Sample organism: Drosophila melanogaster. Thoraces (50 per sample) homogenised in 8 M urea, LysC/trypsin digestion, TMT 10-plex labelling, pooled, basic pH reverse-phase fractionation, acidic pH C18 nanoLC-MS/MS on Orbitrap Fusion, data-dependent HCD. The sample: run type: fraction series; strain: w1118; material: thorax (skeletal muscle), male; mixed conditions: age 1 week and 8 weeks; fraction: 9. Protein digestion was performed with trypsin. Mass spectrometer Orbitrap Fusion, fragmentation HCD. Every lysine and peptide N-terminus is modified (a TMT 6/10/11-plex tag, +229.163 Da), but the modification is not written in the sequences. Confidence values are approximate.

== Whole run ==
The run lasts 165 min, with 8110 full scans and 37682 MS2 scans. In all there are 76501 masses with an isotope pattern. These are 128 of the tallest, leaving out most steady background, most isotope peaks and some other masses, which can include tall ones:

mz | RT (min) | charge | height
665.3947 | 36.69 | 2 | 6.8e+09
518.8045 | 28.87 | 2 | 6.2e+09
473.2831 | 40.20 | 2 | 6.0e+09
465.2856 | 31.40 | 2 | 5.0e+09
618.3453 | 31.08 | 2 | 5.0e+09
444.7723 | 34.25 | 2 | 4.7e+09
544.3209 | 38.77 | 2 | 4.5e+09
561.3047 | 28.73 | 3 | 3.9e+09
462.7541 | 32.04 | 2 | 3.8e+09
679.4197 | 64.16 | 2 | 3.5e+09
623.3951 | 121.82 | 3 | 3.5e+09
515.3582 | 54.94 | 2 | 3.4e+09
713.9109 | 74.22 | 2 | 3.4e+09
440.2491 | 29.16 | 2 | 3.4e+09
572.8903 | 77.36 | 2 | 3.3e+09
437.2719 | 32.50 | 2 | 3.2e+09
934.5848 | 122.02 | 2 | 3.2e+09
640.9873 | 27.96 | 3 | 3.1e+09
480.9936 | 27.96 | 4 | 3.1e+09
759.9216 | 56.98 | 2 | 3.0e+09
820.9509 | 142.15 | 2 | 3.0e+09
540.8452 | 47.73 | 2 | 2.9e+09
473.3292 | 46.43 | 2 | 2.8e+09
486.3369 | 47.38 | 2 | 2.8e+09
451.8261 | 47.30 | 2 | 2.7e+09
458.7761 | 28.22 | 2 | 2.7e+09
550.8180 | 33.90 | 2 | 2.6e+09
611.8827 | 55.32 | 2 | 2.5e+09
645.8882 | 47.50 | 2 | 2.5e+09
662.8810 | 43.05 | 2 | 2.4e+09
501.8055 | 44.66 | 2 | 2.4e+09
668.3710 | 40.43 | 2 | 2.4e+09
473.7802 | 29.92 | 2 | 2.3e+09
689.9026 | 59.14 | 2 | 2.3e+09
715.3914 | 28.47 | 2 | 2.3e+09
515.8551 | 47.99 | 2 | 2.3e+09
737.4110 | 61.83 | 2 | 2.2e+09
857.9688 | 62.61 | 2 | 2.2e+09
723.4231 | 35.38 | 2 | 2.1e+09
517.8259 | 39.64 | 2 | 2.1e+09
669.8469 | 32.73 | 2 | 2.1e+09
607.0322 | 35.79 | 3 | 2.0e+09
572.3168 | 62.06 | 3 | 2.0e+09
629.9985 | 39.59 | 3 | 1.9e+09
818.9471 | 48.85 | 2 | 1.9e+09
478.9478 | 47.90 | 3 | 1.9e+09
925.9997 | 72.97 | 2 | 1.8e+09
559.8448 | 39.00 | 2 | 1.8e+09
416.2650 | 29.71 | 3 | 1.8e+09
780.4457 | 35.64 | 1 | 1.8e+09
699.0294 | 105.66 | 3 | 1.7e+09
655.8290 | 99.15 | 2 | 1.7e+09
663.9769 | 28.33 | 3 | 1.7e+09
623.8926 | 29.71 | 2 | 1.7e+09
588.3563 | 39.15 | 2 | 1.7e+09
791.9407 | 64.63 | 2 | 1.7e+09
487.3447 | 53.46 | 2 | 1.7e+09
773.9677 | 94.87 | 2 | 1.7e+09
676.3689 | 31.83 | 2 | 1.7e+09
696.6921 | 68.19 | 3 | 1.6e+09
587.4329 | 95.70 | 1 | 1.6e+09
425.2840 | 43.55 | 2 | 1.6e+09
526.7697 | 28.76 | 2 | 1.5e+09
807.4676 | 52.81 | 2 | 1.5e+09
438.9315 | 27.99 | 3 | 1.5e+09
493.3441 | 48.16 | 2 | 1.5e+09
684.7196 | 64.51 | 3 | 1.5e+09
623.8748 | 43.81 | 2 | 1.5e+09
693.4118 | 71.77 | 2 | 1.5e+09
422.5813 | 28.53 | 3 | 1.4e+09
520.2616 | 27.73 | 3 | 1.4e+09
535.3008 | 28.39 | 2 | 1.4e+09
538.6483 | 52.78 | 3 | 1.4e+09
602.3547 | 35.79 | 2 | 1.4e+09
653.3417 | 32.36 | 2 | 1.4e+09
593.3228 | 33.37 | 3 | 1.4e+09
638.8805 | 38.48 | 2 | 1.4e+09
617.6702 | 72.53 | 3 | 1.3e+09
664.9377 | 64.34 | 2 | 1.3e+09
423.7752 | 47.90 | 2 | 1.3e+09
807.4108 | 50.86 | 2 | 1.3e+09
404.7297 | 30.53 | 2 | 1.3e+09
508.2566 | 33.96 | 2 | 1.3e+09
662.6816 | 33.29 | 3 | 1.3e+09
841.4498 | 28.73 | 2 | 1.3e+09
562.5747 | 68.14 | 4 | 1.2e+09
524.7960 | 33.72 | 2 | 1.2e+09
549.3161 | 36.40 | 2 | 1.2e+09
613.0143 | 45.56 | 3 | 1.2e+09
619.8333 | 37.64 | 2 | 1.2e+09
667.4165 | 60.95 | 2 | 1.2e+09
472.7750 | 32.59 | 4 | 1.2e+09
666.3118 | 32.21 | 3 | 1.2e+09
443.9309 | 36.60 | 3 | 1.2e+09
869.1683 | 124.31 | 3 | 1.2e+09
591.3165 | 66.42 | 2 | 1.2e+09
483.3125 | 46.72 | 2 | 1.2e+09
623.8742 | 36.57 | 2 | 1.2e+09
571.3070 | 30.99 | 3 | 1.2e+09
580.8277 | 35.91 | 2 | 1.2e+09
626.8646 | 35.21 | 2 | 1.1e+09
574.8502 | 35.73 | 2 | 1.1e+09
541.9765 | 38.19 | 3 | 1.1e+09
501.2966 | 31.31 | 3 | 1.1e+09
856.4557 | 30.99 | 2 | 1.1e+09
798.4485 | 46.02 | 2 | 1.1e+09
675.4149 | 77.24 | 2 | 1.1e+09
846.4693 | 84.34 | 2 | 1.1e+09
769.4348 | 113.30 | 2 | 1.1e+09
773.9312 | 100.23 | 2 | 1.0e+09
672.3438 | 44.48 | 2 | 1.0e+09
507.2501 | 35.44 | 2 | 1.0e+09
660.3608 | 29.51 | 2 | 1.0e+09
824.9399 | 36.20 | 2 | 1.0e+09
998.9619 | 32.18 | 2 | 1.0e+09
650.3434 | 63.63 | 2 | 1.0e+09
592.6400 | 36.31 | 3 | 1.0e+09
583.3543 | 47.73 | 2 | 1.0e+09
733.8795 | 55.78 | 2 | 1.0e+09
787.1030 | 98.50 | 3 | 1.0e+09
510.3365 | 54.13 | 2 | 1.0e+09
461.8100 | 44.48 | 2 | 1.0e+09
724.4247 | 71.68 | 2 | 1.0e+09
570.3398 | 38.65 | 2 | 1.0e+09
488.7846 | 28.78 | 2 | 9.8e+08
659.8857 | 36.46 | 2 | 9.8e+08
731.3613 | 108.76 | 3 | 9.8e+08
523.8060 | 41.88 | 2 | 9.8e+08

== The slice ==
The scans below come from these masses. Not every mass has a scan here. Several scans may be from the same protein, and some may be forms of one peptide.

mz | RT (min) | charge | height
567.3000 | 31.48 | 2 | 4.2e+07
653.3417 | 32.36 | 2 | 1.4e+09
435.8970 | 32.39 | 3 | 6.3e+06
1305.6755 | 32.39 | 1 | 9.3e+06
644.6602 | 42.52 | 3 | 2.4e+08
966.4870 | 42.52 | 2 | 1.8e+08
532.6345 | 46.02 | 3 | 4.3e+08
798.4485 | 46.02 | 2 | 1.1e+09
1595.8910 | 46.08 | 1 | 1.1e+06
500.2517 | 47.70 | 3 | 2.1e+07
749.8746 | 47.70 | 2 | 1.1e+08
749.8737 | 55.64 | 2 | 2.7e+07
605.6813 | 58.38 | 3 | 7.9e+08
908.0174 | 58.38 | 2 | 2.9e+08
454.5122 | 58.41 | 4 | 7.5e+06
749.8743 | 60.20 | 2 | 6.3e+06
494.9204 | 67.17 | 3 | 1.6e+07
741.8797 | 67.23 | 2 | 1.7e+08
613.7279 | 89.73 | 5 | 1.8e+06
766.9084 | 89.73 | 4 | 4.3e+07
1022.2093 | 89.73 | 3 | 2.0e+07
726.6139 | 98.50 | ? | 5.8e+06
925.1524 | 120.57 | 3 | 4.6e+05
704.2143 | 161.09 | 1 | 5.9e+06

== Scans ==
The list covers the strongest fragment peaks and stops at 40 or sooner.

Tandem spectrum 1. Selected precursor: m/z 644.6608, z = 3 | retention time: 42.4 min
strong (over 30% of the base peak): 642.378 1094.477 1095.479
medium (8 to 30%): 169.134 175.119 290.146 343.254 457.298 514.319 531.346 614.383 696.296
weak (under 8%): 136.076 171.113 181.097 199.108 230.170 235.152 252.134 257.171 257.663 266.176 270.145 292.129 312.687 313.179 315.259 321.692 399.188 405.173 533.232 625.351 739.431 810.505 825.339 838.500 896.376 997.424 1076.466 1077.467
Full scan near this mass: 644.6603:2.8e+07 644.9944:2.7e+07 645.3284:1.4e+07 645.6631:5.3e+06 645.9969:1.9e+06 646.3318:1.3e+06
Possible identities:
  INGQPVPTAEYQDDR - very strong, 99%
What each peak is: 175.119 y1; 290.146 y2; 405.173 y3; 533.232 y4; 696.296 y5; 825.339 y6; 896.376 y7; 997.424 y8; 1094.477 y9; 343.254 b1; 457.298 b2; 514.319 b3; 642.378 b4; 739.431 b5; 838.500 b6; 1076.466 y9-H2O; 625.351 b4-NH3; 315.259 a1; 614.383 a4; 810.505 a6; 171.113 PT-CO internal; 181.097 PT-H2O internal; 199.108 PT internal; 252.134 PTA-H2O internal; 270.145 PTA internal; 292.129 YQ internal; 399.188 PTAE internal; 136.076 Y immonium; 230.170 tag ion; 1077.467 y9-H2O iso1; 1095.479 y9 iso1

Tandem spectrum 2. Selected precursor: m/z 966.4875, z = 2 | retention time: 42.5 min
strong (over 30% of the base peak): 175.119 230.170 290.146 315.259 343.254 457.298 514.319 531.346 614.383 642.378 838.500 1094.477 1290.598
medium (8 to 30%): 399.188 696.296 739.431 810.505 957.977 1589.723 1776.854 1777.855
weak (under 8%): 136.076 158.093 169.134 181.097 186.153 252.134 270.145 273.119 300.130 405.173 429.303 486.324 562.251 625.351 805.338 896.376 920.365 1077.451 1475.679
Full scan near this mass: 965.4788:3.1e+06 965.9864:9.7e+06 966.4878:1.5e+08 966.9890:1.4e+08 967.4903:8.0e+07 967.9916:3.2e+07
Same neutral mass as scan 1, at another charge and at about the same time. Recurring here: scan 1's b5, b6, y1, y2, y3, y5, y7 and y9.
Possible identities:
  INGQPVPTAEYQDDR - very strong, 99%
What each peak is: 175.119 y1; 290.146 y2; 405.173 y3; 696.296 y5; 896.376 y7; 1094.477 y9; 1290.598 y11; 1475.679 y13; 1589.723 y14; 343.254 b1; 457.298 b2; 514.319 b3; 642.378 b4; 739.431 b5; 838.500 b6; 158.093 y1-NH3; 273.119 y2-NH3; 1077.451 y9-NH3; 625.351 b4-NH3; 315.259 a1; 429.303 a2; 486.324 a3; 614.383 a4; 810.505 a6; 957.977 parent-NH3++; 252.134 PTA-H2O internal; 270.145 PTA internal; 300.130 NGQ internal; 399.188 PTAE internal; 562.251 PTAEY internal; 136.076 Y immonium; 230.170 tag ion

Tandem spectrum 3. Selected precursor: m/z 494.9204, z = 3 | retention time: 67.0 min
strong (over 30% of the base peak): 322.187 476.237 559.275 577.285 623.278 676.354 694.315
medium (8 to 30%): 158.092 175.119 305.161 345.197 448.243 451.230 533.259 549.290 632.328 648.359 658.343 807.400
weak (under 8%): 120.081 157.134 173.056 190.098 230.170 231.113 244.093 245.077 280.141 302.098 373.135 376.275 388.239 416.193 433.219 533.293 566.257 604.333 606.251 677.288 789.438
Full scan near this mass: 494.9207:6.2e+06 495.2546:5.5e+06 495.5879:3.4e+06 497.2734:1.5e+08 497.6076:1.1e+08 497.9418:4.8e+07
Possible identities:
  DMTVIAGDEFR - very strong, 99%
What each peak is: 175.119 y1; 322.187 y2; 451.230 y3; 566.257 y4; 623.278 y5; 694.315 y6; 807.400 y7; 345.197 b1; 476.237 b2; 577.285 b3; 676.354 b4; 789.438 b5; 158.092 y1-NH3; 305.161 y2-NH3; 433.219 y3-H2O; 606.251 y5-NH3; 677.288 y6-NH3; 559.275 b3-H2O; 658.343 b4-H2O; 448.243 a2; 549.290 a3; 648.359 a4; 173.056 GD internal; 244.093 AGD internal; 245.077 DE internal; 302.098 GDE internal; 373.135 AGDE internal; 120.081 F immonium; 230.170 tag ion

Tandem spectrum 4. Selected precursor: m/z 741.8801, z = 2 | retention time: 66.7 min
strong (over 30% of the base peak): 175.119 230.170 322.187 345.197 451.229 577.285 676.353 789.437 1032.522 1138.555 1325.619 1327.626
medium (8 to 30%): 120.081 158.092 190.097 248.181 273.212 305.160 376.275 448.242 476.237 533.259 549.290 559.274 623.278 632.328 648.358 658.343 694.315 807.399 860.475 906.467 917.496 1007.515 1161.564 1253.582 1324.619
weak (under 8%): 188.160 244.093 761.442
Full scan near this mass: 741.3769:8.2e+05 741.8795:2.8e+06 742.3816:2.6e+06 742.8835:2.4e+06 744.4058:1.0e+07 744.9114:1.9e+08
The same neutral mass as scan 3, at another charge and at about the same time. Recurring here: that scan's b4, b5, y1, y2, y3, y5, y6 and y7.
Possible identities:
  DMTVIAGDEFR - very strong, 99%
What each peak is: 175.119 y1; 322.187 y2; 451.229 y3; 623.278 y5; 694.315 y6; 807.399 y7; 906.467 y8; 1007.515 y9; 1138.555 y10; 345.197 b1; 476.237 b2; 577.285 b3; 676.353 b4; 789.437 b5; 860.475 b6; 917.496 b7; 1032.522 b8; 1161.564 b9; 158.092 y1-NH3; 305.160 y2-NH3; 559.274 b3-H2O; 658.343 b4-H2O; 448.242 a2; 549.290 a3; 648.358 a4; 761.442 a5; 244.093 AGD internal; 120.081 F immonium; 230.170 tag ion

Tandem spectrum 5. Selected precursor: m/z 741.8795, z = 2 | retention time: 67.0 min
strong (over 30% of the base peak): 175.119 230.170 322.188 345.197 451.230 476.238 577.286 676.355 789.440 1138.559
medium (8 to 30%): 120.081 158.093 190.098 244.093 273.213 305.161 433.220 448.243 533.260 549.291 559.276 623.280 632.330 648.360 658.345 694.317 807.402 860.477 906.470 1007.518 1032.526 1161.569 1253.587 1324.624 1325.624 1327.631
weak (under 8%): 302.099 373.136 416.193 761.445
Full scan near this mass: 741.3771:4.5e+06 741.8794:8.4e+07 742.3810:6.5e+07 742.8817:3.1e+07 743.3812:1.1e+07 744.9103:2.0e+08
Same precursor as scan 4 and at about the same time. Recurring here: that scan's y2, y3, y5, y6, y7, y8, y9 and y10.
Possible identities:
  DMTVIAGDEFR - very strong, 99%
What each peak is: 175.119 y1; 322.188 y2; 451.230 y3; 623.280 y5; 694.317 y6; 807.402 y7; 906.470 y8; 1007.518 y9; 1138.559 y10; 345.197 b1; 476.238 b2; 577.286 b3; 676.355 b4; 789.440 b5; 860.477 b6; 1032.526 b8; 1161.569 b9; 158.093 y1-NH3; 305.161 y2-NH3; 433.220 y3-H2O; 559.276 b3-H2O; 658.345 b4-H2O; 448.243 a2; 549.291 a3; 648.360 a4; 761.445 a5; 244.093 AGD internal; 302.099 GDE internal; 373.136 AGDE internal; 120.081 F immonium; 230.170 tag ion

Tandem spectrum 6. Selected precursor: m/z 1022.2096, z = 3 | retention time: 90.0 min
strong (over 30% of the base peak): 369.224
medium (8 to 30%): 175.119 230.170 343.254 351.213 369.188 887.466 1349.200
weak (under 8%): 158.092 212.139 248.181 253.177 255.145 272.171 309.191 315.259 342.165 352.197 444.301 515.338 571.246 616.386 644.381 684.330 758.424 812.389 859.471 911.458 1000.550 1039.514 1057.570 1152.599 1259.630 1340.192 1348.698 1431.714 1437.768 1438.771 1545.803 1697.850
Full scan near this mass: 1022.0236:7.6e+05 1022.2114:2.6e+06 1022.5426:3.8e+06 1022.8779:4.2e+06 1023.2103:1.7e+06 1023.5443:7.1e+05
Possible identities:
  ITAENELGSDTAIIQVQISDRPDPPR - very strong, 99%
What each peak is: 175.119 y1; 272.171 y2; 369.224 y3; 343.254 b1; 444.301 b2; 515.338 b3; 644.381 b4; 758.424 b5; 887.466 b6; 1000.550 b7; 1057.570 b8; 1259.630 b10; 1431.714 b12; 1348.698 b23++; 158.092 y1-NH3; 255.145 y2-NH3; 351.213 y3-H2O; 352.197 y3-NH3; 1340.192 b23-NH3++; 315.259 a1; 616.386 a4; 859.471 a6; 369.188 DRP internal; 230.170 tag ion; 1349.200 b23++ iso1

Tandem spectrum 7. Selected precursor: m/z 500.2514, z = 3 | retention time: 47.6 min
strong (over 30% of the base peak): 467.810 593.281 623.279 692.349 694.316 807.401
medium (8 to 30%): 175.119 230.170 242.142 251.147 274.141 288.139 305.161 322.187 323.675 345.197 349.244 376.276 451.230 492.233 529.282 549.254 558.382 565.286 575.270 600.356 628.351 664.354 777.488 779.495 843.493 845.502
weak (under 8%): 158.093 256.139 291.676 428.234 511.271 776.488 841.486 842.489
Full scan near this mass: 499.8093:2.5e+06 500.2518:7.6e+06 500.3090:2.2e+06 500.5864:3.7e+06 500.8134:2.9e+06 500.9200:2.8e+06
Against scan 4, the neutral mass is about 15.99 Da heavier. Recurring here: scan 4's b1, y1, y2, y3, y5, y6 and y7. Shifted by that mass: that scan's b2 to 492.233, b3 to 593.281, b4 to 692.349.
Possible identities:
  DM[Oxidation]TVIAGDEFR - very strong, 99%
What each peak is: 175.119 y1; 322.187 y2; 451.230 y3; 623.279 y5; 694.316 y6; 807.401 y7; 345.197 b1; 492.233 b2; 593.281 b3; 692.349 b4; 158.093 y1-NH3; 305.161 y2-NH3; 428.234 b2-CH4SO; 529.282 b3-CH4SO; 575.270 b3-H2O; 628.351 b4-CH4SO; 565.286 a3; 664.354 a4; 230.170 tag ion

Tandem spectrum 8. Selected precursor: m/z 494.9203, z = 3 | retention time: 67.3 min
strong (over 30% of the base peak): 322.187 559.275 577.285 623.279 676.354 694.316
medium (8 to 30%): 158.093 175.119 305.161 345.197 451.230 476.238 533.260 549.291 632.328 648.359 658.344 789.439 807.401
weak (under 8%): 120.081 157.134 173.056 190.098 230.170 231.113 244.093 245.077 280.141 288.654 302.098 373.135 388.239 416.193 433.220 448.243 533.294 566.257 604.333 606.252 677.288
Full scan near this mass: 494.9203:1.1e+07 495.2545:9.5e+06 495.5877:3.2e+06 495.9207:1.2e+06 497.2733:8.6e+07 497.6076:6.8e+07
The same precursor as scan 3 and at about the same time. The peaks in common include that scan's b5, y1, y2, y3, y4, y5, y6 and y7.
Possible identities:
  DMTVIAGDEFR - very strong, 99%
What each peak is: 175.119 y1; 322.187 y2; 451.230 y3; 566.257 y4; 623.279 y5; 694.316 y6; 807.401 y7; 345.197 b1; 476.238 b2; 577.285 b3; 676.354 b4; 789.439 b5; 158.093 y1-NH3; 305.161 y2-NH3; 433.220 y3-H2O; 606.252 y5-NH3; 677.288 y6-NH3; 559.275 b3-H2O; 658.344 b4-H2O; 448.243 a2; 549.291 a3; 648.359 a4; 173.056 GD internal; 244.093 AGD internal; 245.077 DE internal; 302.098 GDE internal; 373.135 AGDE internal; 120.081 F immonium; 230.170 tag ion

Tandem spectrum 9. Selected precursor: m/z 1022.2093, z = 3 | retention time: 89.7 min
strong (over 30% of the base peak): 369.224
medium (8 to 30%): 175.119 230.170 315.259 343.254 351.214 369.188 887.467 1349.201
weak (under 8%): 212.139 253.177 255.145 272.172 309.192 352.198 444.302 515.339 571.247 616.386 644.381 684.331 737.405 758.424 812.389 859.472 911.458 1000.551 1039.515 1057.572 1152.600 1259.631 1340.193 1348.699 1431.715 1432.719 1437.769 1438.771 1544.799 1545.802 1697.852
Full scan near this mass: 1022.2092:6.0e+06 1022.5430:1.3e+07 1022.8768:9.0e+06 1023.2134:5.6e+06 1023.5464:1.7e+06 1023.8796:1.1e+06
The same precursor as scan 6 and at about the same time. Recurring here: scan 6's b7, b8, b10, b12, b23++, y1, y2 and y3.
Possible identities:
  ITAENELGSDTAIIQVQISDRPDPPR - very strong, 99%
What each peak is: 175.119 y1; 272.172 y2; 369.224 y3; 737.405 y6; 343.254 b1; 444.302 b2; 515.339 b3; 644.381 b4; 758.424 b5; 887.467 b6; 1000.551 b7; 1057.572 b8; 1259.631 b10; 1431.715 b12; 1544.799 b13; 1348.699 b23++; 255.145 y2-NH3; 351.214 y3-H2O; 352.198 y3-NH3; 1340.193 b23-NH3++; 315.259 a1; 616.386 a4; 859.472 a6; 369.188 DRP internal; 230.170 tag ion; 1349.201 b23++ iso1; 1432.719 b12 iso1; 1545.802 b13 iso1

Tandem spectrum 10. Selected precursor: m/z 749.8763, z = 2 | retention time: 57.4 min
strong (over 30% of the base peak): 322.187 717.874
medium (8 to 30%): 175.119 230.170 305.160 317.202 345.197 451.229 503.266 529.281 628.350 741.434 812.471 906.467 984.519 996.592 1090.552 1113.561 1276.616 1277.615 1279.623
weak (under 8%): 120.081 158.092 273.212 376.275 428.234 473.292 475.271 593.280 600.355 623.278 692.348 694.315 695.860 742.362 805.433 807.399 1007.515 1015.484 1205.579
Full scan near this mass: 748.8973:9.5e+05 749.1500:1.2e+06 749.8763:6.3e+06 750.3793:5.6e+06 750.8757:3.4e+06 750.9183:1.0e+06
The same neutral mass as scan 7, at another charge, but 10 min later. The peaks in common include scan 7's b3, b4, y1, y2, y3, y5, y6 and y7.
Possible identities:
  DM[Oxidation]TVIAGDEFR - very strong, 99%
What each peak is: 175.119 y1; 322.187 y2; 451.229 y3; 623.278 y5; 694.315 y6; 807.399 y7; 906.467 y8; 1007.515 y9; 345.197 b1; 593.280 b3; 692.348 b4; 805.433 b5; 158.092 y1-NH3; 305.160 y2-NH3; 1090.552 y10-CH4SO; 428.234 b2-CH4SO; 529.281 b3-CH4SO; 628.350 b4-CH4SO; 741.434 b5-CH4SO; 812.471 b6-CH4SO; 984.519 b8-CH4SO; 1113.561 b9-CH4SO; 317.202 a1; 717.874 parent-CH4SO++; 120.081 F immonium; 230.170 tag ion

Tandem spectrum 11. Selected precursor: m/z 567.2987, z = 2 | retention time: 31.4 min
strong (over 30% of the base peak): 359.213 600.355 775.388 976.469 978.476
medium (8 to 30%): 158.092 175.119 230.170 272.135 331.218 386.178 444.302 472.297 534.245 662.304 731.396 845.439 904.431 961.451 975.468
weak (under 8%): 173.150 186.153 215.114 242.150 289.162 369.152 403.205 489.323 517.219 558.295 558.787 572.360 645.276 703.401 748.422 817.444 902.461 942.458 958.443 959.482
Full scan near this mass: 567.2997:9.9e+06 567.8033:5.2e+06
Possible identities:
  EIQMNGGR - very strong, 99%
What each peak is: 175.119 y1; 289.162 y3; 403.205 y4; 534.245 y5; 662.304 y6; 775.388 y7; 359.213 b1; 472.297 b2; 600.355 b3; 731.396 b4; 845.439 b5; 902.461 b6; 959.482 b7; 158.092 y1-NH3; 215.114 y2-NH3; 272.135 y3-NH3; 386.178 y4-NH3; 517.219 y5-NH3; 645.276 y6-NH3; 942.458 b7-NH3; 331.218 a1; 444.302 a2; 572.360 a3; 703.401 a4; 817.444 a5; 558.295 parent-H2O++; 558.787 parent-NH3++; 242.150 IQ internal; 230.170 tag ion

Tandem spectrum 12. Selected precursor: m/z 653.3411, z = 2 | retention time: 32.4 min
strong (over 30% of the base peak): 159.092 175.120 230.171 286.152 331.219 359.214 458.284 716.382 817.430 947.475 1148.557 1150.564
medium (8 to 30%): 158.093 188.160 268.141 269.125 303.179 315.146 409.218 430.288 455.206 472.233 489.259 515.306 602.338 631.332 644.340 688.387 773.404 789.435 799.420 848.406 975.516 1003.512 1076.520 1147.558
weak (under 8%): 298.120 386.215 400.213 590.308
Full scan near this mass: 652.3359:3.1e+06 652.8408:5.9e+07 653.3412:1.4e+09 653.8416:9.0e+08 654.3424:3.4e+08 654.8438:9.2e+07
Possible identities:
  EVGSNTWQR - very strong, 99%
What each peak is: 175.120 y1; 303.179 y2; 489.259 y3; 590.308 y4; 848.406 y7; 947.475 y8; 359.214 b1; 458.284 b2; 515.306 b3; 602.338 b4; 716.382 b5; 817.430 b6; 1003.512 b7; 158.093 y1-NH3; 286.152 y2-NH3; 472.233 y3-NH3; 799.420 b6-H2O; 331.219 a1; 430.288 a2; 688.387 a5; 789.435 a6; 975.516 a7; 644.340 parent-H2O++; 315.146 WQ internal; 159.092 W immonium; 230.171 tag ion

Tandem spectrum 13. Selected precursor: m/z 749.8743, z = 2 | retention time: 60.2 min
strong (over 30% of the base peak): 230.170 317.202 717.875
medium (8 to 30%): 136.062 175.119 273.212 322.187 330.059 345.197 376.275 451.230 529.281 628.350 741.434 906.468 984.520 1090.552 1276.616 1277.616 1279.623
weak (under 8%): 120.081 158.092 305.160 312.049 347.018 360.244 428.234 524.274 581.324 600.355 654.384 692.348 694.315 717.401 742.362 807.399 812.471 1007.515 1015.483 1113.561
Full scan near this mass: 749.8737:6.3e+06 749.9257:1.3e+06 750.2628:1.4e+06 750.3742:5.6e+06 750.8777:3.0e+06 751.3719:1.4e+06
The same neutral mass as scan 7, in a different charge state, but 13 min later. Recurring here: that scan's b1, b4, y1, y2, y3, y6 and y7.
Possible identities:
  DM[Oxidation]TVIAGDEFR - very strong, 99%
What each peak is: 175.119 y1; 322.187 y2; 451.230 y3; 694.315 y6; 807.399 y7; 906.468 y8; 1007.515 y9; 345.197 b1; 692.348 b4; 158.092 y1-NH3; 305.160 y2-NH3; 1090.552 y10-CH4SO; 428.234 b2-CH4SO; 529.281 b3-CH4SO; 628.350 b4-CH4SO; 741.434 b5-CH4SO; 812.471 b6-CH4SO; 984.520 b8-CH4SO; 1113.561 b9-CH4SO; 317.202 a1; 717.875 parent-CH4SO++; 120.081 F immonium; 230.170 tag ion

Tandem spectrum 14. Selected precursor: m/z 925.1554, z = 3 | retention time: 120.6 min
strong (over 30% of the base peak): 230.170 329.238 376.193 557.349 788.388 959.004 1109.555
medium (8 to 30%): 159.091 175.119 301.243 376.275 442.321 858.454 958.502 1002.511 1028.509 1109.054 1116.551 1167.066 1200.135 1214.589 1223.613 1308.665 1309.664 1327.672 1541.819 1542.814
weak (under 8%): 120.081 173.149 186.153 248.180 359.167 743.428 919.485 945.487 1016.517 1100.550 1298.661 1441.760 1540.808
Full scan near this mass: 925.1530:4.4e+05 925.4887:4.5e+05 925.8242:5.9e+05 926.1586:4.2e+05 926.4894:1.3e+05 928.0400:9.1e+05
Possible identities:
  VIDWDSGNVTLIWTRPLSDGGSR - very strong, 99%
What each peak is: 175.119 y1; 376.193 y4; 788.388 y8; 958.502 y18++; 1109.054 y20++; 329.238 b1; 442.321 b2; 557.349 b3; 743.428 b4; 858.454 b5; 945.487 b6; 1002.511 b7; 1116.551 b8; 359.167 y4-NH3; 1028.509 y10-NH3; 1214.589 y11-NH3; 1327.672 y12-NH3; 1540.808 y14-H2O; 1100.550 y20-NH3++; 1298.661 b10-H2O; 301.243 a1; 919.485 parent-NH3+++; 159.091 W immonium; 230.170 tag ion; 959.004 y18++ iso1; 1109.555 y20++ iso1; 1541.819 y14-H2O iso1; 1542.814 y14-H2O iso2

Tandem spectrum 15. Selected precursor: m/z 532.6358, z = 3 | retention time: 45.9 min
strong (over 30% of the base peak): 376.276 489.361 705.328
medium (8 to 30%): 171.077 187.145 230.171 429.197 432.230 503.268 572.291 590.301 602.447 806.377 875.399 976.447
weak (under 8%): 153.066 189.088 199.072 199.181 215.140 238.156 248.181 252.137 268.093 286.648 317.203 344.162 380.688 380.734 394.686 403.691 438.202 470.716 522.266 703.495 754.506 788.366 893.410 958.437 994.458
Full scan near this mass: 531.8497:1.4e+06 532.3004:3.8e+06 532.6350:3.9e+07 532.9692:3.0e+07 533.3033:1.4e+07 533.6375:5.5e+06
Possible identities:
  SDASDTSTLIK - very strong, 99%
What each peak is: 376.276 y1; 489.361 y2; 602.447 y3; 703.495 y4; 317.203 b1; 432.230 b2; 503.268 b3; 590.301 b4; 705.328 b5; 806.377 b6; 893.410 b7; 994.458 b8; 572.291 b4-H2O; 788.366 b6-H2O; 875.399 b7-H2O; 976.447 b8-H2O; 171.077 TS-H2O internal; 187.145 TL-CO internal; 189.088 TS internal; 215.140 TL internal; 230.171 tag ion

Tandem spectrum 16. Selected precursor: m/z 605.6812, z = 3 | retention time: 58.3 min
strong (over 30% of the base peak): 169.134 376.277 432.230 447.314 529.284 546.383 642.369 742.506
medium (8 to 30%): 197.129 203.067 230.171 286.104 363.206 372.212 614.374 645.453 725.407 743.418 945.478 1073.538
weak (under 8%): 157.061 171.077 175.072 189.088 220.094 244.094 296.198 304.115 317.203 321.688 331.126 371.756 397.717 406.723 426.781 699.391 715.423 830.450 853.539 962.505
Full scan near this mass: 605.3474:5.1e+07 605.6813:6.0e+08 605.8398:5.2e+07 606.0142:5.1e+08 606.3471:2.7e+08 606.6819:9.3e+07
Possible identities:
  SDPLTSDQPVVAK - very strong, 99%
What each peak is: 376.277 y1; 447.314 y2; 546.383 y3; 645.453 y4; 742.506 y5; 371.756 y5++; 317.203 b1; 432.230 b2; 529.284 b3; 642.369 b4; 743.418 b5; 830.450 b6; 945.478 b7; 1073.538 b8; 853.539 y6-NH3; 725.407 b5-H2O; 614.374 a4; 715.423 a5; 169.134 PV-CO internal; 171.077 TS-H2O internal; 175.072 SD-CO internal; 189.088 TS internal; 197.129 PV internal; 203.067 SD internal; 244.094 DQ internal; 286.104 TSD-H2O internal; 296.198 PVV internal; 304.115 TSD internal; 331.126 SDQ internal; 230.171 tag ion

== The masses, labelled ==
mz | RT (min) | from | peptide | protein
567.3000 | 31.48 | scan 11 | EIQMNGGR | Bent, isoform F (D1YSG0)
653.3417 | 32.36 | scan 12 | EVGSNTWQR | Bent, isoform F (D1YSG0)
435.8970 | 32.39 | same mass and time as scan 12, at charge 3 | EVGSNTWQR | Bent, isoform F (D1YSG0)
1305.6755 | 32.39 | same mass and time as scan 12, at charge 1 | EVGSNTWQR | Bent, isoform F (D1YSG0)
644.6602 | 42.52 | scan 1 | INGQPVPTAEYQDDR | Bent, isoform F (D1YSG0)
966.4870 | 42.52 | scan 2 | INGQPVPTAEYQDDR | Bent, isoform F (D1YSG0)
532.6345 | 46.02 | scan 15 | SDASDTSTLIK | Bent, isoform F (D1YSG0)
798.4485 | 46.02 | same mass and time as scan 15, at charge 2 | SDASDTSTLIK | Bent, isoform F (D1YSG0)
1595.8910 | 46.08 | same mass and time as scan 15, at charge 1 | SDASDTSTLIK | Bent, isoform F (D1YSG0)
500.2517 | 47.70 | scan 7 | DM[Oxidation]TVIAGDEFR | Bent, isoform F (D1YSG0)
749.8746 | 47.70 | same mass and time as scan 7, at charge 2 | DM[Oxidation]TVIAGDEFR | Bent, isoform F (D1YSG0)
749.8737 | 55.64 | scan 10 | DM[Oxidation]TVIAGDEFR | Bent, isoform F (D1YSG0)
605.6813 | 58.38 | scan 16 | SDPLTSDQPVVAK | Bent, isoform F (D1YSG0)
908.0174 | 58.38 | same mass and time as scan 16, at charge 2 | SDPLTSDQPVVAK | Bent, isoform F (D1YSG0)
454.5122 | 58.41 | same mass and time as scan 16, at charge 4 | SDPLTSDQPVVAK | Bent, isoform F (D1YSG0)
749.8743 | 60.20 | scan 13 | DM[Oxidation]TVIAGDEFR | Bent, isoform F (D1YSG0)
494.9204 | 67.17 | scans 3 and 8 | DMTVIAGDEFR | Bent, isoform F (D1YSG0)
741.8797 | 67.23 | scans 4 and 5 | DMTVIAGDEFR | Bent, isoform F (D1YSG0)
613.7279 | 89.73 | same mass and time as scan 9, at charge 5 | ITAENELGSDTAIIQVQISDRPDPPR | Bent, isoform F (D1YSG0)
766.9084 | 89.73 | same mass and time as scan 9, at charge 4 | ITAENELGSDTAIIQVQISDRPDPPR | Bent, isoform F (D1YSG0)
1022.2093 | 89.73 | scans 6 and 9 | ITAENELGSDTAIIQVQISDRPDPPR | Bent, isoform F (D1YSG0)
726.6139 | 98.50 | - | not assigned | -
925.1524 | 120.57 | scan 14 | VIDWDSGNVTLIWTRPLSDGGSR | Bent, isoform F (D1YSG0)
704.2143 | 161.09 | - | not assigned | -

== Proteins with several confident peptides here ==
- Scans 1, 2, 3, 4, 5, 6, 7, 8, 9, 10, 11, 12, 13, 14, 15 and 16: 8 peptides of Bent, isoform F (bt, D1YSG0). These scans cover residues 6044-6056, 6111-6125, 6865-6875, 7058-7080, 7293-7300, 7585-7593, 7816-7841 and 7918-7928 of its 8933 residues.